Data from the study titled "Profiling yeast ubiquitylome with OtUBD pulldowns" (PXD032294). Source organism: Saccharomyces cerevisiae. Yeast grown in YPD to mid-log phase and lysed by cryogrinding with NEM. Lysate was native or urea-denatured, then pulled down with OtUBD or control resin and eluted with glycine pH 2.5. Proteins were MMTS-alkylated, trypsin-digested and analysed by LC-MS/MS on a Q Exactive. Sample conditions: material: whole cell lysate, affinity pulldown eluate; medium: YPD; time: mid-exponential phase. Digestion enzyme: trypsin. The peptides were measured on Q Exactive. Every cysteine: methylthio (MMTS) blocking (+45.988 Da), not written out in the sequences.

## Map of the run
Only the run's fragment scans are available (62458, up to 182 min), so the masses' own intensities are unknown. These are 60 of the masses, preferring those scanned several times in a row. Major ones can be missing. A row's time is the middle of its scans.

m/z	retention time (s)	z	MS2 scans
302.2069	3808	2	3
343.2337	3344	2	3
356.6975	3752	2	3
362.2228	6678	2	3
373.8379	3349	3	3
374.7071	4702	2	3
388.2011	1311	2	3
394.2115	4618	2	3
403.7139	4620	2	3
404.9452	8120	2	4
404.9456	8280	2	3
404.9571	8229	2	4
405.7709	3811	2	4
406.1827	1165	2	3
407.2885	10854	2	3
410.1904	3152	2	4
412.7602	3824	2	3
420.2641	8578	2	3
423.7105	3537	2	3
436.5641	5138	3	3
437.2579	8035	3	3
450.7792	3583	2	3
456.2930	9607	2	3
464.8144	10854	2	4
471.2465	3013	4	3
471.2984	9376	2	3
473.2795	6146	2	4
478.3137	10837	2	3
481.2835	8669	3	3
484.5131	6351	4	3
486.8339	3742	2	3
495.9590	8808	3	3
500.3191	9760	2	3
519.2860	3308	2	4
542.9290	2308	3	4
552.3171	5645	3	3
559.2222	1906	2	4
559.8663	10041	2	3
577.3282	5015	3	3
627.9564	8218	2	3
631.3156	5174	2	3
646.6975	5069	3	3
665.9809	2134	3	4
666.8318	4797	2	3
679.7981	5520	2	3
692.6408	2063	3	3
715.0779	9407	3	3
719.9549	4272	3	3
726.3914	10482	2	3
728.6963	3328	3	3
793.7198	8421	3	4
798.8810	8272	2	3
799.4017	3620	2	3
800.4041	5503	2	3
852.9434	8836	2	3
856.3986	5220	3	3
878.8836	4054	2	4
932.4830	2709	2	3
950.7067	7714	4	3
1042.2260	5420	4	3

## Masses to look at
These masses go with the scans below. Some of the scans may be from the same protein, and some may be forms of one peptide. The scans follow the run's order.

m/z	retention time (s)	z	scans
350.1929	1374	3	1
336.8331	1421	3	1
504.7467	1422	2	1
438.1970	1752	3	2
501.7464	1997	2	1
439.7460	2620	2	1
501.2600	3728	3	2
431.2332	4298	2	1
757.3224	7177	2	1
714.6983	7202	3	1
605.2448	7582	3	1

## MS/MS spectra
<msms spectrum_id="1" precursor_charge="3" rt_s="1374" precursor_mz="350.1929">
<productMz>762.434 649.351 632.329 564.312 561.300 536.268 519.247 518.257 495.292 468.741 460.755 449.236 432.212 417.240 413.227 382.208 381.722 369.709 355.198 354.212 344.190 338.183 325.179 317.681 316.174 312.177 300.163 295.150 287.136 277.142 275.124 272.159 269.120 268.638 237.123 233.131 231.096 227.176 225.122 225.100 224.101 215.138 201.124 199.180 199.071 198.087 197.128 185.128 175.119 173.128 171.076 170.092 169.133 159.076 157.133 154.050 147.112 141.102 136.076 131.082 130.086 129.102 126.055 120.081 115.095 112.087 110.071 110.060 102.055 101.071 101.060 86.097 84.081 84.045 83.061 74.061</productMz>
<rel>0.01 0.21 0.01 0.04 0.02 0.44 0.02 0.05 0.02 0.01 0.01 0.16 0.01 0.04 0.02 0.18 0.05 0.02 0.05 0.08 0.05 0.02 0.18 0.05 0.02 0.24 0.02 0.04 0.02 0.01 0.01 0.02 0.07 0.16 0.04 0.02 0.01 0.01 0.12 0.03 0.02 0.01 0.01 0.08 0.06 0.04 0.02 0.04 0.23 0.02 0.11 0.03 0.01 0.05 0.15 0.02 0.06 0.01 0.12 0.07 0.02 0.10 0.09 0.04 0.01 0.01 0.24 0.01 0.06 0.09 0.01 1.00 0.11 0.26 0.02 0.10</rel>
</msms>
Hits:
#1 QSAIISHHR: secure
Fragment assignments:
84.05 → immonium Q-NH3
86.10 → immonium L/I
101.07 → a1
110.07 → immonium H
112.09 → immonium R-NH3
131.08 → internal-SA-CO
157.13 → internal-AI-CO
159.08 → internal-SA
173.13 → internal-IS-CO
175.12 → y1
185.13 → internal-AI
198.09 → b2-H2O
199.07 → b2-NH3
199.18 → internal-II-CO
201.12 → internal-IS
225.10 → internal-SH
225.12 → y3²⁺
227.18 → internal-II
268.64 → y4²⁺
272.16 → internal-SAI
275.12 → internal-HH
287.14 → b3
295.15 → y2-NH3
312.18 → y2
316.17 → y5-H2O²⁺
325.18 → y5²⁺
338.18 → internal-ISH
344.19 → parent-H2O³⁺
381.72 → y6²⁺
382.21 → b4-H2O
417.24 → y7²⁺
432.21 → y3-NH3
449.24 → y3
460.76 → y8²⁺
495.29 → b5-H2O
518.26 → y4-H2O
519.25 → y4-NH3
536.27 → y4
632.33 → y5-NH3
649.35 → y5
762.43 → y6

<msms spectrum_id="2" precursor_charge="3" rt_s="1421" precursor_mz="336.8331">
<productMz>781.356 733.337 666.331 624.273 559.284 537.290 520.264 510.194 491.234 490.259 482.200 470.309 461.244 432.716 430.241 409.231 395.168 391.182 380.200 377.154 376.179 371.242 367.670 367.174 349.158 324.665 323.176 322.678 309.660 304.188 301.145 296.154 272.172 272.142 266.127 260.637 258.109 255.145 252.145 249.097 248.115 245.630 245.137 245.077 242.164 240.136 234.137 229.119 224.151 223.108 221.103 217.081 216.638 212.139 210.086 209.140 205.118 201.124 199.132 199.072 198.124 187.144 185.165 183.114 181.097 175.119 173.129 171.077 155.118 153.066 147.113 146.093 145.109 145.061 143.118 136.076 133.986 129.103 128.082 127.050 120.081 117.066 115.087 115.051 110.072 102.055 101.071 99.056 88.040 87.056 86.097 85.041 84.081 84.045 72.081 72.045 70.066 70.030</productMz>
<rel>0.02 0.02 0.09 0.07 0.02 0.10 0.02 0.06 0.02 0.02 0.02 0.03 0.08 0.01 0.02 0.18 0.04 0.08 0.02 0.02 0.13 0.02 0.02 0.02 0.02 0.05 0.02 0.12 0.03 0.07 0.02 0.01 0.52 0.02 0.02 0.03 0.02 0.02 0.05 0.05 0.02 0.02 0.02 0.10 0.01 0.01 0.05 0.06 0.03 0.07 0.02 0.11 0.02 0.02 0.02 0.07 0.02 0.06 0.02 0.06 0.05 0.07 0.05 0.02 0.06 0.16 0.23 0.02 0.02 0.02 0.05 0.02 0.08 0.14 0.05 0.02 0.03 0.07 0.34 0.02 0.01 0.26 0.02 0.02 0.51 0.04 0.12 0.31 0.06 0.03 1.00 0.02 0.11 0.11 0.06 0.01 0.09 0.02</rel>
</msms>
Hits:
#1 ARDEFNTR: probable
Fragment assignments:
84.05 → immonium E-H2O
87.06 → immonium N
88.04 → immonium D
102.06 → immonium E
120.08 → immonium F
175.12 → y1
260.64 → y4-NH3²⁺
301.15 → b5-H2O²⁺
324.67 → y5-H2O²⁺
367.17 → b6²⁺
391.18 → y6²⁺
520.26 → y4-NH3
537.29 → y4
666.33 → y5
733.34 → b6
781.36 → y6

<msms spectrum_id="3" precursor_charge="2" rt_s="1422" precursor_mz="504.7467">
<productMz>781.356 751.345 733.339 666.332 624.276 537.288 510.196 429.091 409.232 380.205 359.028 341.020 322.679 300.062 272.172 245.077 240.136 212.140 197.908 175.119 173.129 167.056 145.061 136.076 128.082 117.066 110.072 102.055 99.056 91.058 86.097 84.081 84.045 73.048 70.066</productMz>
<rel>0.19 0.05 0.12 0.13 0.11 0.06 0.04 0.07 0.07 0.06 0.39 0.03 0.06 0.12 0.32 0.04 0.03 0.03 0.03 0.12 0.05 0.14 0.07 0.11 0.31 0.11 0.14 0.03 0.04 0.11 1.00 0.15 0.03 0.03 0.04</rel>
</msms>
Same neutral mass as scan 2, in a different charge state and at about the same time. The peaks in common include that scan's b6, y1, y4, y5 and y6.
Hits:
#1 ARDEFNTR: probable
Fragment assignments:
84.05 → immonium E-H2O
102.06 → immonium E
175.12 → y1
537.29 → y4
666.33 → y5
733.34 → b6
781.36 → y6

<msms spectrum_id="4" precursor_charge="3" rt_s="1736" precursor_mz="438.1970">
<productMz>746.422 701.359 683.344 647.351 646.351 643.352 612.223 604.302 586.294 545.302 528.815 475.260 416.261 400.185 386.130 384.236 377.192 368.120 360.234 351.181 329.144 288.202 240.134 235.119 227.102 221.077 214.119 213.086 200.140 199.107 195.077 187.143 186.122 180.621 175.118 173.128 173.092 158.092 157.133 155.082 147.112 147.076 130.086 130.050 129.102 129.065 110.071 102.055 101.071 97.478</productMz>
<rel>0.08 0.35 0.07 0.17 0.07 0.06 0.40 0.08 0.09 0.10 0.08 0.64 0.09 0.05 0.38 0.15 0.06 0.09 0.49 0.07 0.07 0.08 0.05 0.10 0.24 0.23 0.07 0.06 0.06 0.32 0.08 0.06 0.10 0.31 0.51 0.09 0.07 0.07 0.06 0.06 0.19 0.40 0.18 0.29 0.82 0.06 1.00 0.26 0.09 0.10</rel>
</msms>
Hits:
#1 CVHPEPEN[Deamidated]GKR: secure
Fragment assignments:
102.06 → immonium E
110.07 → immonium H
158.09 → y1-NH3
175.12 → y1
180.62 → y3²⁺
186.12 → internal-GK
199.11 → internal-PE-CO
221.08 → a2
227.10 → internal-PE
235.12 → internal-HP
351.18 → y6²⁺
360.23 → y3
368.12 → b3-H2O
386.13 → b3
475.26 → y4
586.29 → y5-H2O
604.30 → y5
612.22 → b5
683.34 → y6-H2O
701.36 → y6

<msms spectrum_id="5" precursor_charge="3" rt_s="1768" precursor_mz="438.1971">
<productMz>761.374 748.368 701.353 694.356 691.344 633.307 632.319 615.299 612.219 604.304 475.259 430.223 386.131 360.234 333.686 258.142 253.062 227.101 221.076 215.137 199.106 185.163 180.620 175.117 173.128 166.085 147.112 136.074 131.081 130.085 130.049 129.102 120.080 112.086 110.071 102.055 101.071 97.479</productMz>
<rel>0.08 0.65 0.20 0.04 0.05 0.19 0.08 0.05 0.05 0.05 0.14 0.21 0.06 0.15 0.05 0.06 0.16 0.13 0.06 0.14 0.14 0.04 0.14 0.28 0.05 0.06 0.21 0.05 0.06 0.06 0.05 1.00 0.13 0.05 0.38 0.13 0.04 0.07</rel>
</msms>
Same precursor as scan 4. The peaks in common include that scan's b3, b5, y1, y3, y3²⁺, y4, y5 and y6.
Hits:
#1 CVHPEPEN[Deamidated]GKR: secure
Fragment assignments:
102.06 → immonium E
110.07 → immonium H
112.09 → immonium R-NH3
175.12 → y1
180.62 → y3²⁺
221.08 → a2
360.23 → y3
386.13 → b3
475.26 → y4
604.30 → y5
612.22 → b5
701.35 → y6

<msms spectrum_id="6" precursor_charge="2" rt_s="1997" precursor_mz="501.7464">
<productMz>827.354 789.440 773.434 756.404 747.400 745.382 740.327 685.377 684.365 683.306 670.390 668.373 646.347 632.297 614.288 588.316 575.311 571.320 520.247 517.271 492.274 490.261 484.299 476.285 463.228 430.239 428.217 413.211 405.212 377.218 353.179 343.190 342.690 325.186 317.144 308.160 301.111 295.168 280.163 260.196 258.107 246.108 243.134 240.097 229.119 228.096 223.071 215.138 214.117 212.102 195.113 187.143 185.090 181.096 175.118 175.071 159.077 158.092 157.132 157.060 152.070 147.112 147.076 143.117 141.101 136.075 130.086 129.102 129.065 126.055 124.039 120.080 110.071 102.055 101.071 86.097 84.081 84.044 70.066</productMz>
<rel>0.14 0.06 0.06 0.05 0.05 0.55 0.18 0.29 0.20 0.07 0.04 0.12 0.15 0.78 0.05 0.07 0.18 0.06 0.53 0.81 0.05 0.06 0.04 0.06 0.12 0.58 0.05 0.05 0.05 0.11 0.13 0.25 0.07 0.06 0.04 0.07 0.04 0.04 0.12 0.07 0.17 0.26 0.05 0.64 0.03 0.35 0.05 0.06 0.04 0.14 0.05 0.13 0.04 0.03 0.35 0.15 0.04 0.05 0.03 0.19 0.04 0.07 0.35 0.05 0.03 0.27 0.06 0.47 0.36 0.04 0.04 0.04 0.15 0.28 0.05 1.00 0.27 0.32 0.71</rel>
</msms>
Hits:
#1 EQLDSPSAR: secure
Fragment assignments:
70.07 → immonium P
84.04 → immonium E-H2O
86.10 → immonium L/I
101.07 → immonium Q
102.06 → a1
158.09 → y1-NH3
159.08 → internal-SA
175.12 → y1
185.09 → internal-SP
229.12 → internal-LD
240.10 → b2-H2O
258.11 → b2
353.18 → b3-H2O
413.21 → y4-NH3
428.22 → y8-H2O²⁺
430.24 → y4
517.27 → y5
614.29 → y6-H2O
632.30 → y6
745.38 → y7

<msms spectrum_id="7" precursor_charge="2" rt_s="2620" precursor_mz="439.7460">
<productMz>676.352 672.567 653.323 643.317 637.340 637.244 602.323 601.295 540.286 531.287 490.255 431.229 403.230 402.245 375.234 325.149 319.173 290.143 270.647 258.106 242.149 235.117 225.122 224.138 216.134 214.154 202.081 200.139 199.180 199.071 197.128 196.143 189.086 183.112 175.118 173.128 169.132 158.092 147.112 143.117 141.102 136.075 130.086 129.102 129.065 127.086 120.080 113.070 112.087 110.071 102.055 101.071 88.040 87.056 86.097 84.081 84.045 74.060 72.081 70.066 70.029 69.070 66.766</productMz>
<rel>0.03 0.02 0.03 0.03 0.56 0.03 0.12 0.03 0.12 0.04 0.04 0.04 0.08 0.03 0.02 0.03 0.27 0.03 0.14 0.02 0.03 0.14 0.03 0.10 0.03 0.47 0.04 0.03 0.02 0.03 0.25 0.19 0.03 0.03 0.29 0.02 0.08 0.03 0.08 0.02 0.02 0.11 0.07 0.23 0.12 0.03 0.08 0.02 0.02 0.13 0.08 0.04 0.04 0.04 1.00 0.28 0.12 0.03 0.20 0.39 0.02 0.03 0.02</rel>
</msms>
Hits:
#1 QIPHIDR: secure
Fragment assignments:
70.07 → immonium P
84.05 → immonium Q-NH3
86.10 → immonium L/I
88.04 → immonium D
101.07 → a1
110.07 → immonium H
112.09 → immonium R-NH3
158.09 → y1-NH3
175.12 → y1
214.15 → a2
224.14 → b2-H2O
225.12 → b2-NH3
235.12 → internal-PH
242.15 → b2
270.65 → y4²⁺
290.14 → y2
319.17 → y5²⁺
403.23 → y3
431.23 → parent-NH3²⁺
540.29 → y4
637.34 → y5

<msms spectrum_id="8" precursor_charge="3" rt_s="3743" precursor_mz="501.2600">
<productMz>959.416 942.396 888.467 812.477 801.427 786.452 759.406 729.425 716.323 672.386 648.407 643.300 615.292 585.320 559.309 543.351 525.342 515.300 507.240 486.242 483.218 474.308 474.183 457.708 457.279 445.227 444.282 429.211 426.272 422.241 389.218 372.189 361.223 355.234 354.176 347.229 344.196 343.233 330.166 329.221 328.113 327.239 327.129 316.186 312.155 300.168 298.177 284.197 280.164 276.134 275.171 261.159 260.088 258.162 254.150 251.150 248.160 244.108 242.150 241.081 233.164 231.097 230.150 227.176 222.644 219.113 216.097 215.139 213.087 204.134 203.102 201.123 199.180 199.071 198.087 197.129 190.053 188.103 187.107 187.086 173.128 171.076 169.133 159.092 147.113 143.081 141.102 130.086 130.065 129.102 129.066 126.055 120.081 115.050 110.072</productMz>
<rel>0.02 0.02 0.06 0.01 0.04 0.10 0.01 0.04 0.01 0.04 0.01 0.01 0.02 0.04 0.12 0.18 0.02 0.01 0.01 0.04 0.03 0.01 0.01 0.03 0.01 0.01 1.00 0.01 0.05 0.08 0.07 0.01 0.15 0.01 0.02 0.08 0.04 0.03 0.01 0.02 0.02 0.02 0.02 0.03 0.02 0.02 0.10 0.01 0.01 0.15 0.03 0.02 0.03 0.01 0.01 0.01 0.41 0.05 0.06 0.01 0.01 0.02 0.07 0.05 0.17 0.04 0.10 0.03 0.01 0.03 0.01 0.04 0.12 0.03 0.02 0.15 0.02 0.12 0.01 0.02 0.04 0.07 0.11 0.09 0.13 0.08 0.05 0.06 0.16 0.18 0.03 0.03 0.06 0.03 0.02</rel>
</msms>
Hits: unidentified

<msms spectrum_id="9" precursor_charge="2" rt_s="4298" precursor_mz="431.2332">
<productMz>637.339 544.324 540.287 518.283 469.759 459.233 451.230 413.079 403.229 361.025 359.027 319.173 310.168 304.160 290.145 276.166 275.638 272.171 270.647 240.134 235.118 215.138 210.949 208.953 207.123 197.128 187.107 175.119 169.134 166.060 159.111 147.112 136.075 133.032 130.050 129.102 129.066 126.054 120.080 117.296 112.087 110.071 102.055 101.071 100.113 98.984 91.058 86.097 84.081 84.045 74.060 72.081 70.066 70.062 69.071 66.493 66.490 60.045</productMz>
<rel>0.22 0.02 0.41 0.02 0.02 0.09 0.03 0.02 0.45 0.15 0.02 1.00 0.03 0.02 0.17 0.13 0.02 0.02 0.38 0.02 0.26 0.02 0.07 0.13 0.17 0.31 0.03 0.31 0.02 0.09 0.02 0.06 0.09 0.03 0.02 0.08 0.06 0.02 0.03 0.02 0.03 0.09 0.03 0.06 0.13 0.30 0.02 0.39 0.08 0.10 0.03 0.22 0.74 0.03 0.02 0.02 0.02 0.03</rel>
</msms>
Relative to scan 7, this peptide measures about 17.03 Da lighter. The peaks in common include scan 7's y1, y2, y3, y4, y4²⁺, y5 and y5²⁺.
Hits:
#1 [Gln->pyro-Glu]-QIPHIDR: secure
Fragment assignments:
70.07 → immonium P
84.05 → a1
86.10 → immonium L/I
101.07 → immonium Q
110.07 → immonium H
112.09 → immonium R-NH3
175.12 → y1
197.13 → a2
207.12 → internal-PH-CO
235.12 → internal-PH
270.65 → y4²⁺
290.15 → y2
310.17 → y5-H2O²⁺
319.17 → y5²⁺
403.23 → y3
459.23 → b4
540.29 → y4
637.34 → y5

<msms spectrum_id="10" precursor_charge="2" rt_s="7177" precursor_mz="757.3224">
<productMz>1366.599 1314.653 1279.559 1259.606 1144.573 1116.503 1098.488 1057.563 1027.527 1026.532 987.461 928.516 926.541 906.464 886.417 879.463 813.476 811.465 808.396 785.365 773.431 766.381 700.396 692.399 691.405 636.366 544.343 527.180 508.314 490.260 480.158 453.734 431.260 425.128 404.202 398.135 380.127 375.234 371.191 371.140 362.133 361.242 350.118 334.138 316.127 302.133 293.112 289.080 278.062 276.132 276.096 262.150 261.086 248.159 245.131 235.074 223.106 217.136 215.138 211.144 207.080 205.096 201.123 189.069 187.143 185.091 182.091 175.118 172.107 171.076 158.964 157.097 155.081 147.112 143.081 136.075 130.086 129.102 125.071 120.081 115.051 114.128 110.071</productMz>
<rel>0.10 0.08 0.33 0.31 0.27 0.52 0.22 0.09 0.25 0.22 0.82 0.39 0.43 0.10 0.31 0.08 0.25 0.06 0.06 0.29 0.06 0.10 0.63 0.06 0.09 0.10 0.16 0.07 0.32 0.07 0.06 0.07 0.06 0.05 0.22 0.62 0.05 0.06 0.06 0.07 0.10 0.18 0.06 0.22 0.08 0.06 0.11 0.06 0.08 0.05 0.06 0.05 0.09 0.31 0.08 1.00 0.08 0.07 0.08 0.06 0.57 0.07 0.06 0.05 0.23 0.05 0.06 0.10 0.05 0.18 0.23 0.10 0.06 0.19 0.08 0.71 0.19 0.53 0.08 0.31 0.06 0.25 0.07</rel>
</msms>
Hits:
#1 M[Oxidation]SYETTCQFLTK: secure
Fragment assignments:
120.08 → immonium F
129.10 → y1-H2O
130.09 → y1-NH3
136.08 → immonium Y
147.11 → y1
171.08 → b2-CH4SO
187.14 → internal-LT-CO
207.08 → a2
215.14 → internal-LT
235.07 → b2
248.16 → y2
276.13 → internal-QF
278.06 → internal-CQ
293.11 → internal-YE
334.14 → b3-CH4SO
361.24 → y3
380.13 → b3-H2O
398.14 → b3
425.13 → internal-CQF
480.16 → internal-TTCQ
508.31 → y4
527.18 → b4
636.37 → y5
785.37 → y6
886.42 → y7
987.46 → y8
1098.49 → y9-H2O
1116.50 → y9
1279.56 → y10
1366.60 → y11

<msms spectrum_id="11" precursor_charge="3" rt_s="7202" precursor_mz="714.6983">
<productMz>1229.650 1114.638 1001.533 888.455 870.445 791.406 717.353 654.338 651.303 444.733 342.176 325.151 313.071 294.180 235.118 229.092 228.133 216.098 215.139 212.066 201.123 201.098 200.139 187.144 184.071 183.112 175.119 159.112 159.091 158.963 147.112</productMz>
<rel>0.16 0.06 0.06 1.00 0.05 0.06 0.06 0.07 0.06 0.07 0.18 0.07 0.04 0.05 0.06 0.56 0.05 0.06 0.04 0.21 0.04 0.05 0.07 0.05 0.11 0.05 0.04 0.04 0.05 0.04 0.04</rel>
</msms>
Hits:
#1 NNIESQNLDLIPHSSSVFK: secure
Fragment assignments:
147.11 → y1
200.14 → internal-NI-CO
201.10 → a2
212.07 → b2-NH3
216.10 → internal-SQ
228.13 → internal-NI
229.09 → b2
235.12 → internal-PH
294.18 → y2
325.15 → b3-NH3
342.18 → b3
444.73 → y8²⁺
654.34 → y6
791.41 → y7
870.45 → y8-H2O
888.46 → y8
1001.53 → y9
1229.65 → y11

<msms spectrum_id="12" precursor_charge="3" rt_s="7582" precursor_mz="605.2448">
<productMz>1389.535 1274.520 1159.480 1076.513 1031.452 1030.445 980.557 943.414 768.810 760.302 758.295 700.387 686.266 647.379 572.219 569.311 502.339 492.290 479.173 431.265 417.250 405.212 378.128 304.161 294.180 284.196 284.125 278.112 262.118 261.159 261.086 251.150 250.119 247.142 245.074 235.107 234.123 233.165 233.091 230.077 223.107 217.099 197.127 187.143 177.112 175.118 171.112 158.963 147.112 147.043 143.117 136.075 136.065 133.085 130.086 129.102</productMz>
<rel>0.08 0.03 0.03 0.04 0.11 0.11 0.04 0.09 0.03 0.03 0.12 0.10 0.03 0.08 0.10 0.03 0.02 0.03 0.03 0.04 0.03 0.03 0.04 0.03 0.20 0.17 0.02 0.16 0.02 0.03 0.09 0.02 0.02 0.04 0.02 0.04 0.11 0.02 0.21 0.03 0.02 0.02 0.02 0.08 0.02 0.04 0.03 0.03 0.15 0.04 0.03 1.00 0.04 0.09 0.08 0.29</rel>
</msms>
Hits:
#1 YNFDDESGKWCEFK: secure
Fragment assignments:
129.10 → y1-H2O
130.09 → y1-NH3
136.08 → immonium Y
147.11 → y1
234.12 → internal-NF-CO
245.07 → internal-DE
250.12 → a2
261.09 → b2-NH3
262.12 → internal-NF
278.11 → b2
294.18 → y2
378.13 → internal-FDD
405.21 → y3-H2O
572.22 → y4
686.27 → y11-H2O²⁺
758.30 → y5
760.30 → y12-NH3²⁺
768.81 → y12²⁺
943.41 → y7
1030.45 → y8
1031.45 → y8 isotope
1159.48 → y9
1274.52 → y10
1389.54 → y11

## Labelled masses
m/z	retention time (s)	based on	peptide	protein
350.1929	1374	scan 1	QSAIISHHR	RPA190
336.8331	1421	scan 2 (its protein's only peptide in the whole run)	ARDEFNTR	KSP1 (rests on one peptide)
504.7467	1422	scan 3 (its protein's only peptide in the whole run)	ARDEFNTR	KSP1 (rests on one peptide)
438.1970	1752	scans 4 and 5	CVHPEPEN[Deamidated]GKR	RPA190
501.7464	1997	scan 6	EQLDSPSAR	RPA190
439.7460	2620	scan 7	QIPHIDR	RPA190
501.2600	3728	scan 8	no label	-
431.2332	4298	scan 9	[Gln->pyro-Glu]-QIPHIDR	RPA190
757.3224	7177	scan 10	M[Oxidation]SYETTCQFLTK	RPA190
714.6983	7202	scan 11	NNIESQNLDLIPHSSSVFK	SRB4
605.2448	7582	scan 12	YNFDDESGKWCEFK	RPA190

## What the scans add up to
- Scans 1, 4, 5, 6, 7, 9, 10 and 12: 6 peptides of DNA-directed RNA polymerase I subunit RPA190 (RPA190, P10964). These scans cover residues 1447-1455, 1460-1473, 1500-1517, 1613-1624 and 1632-1640 of its 1664 residues.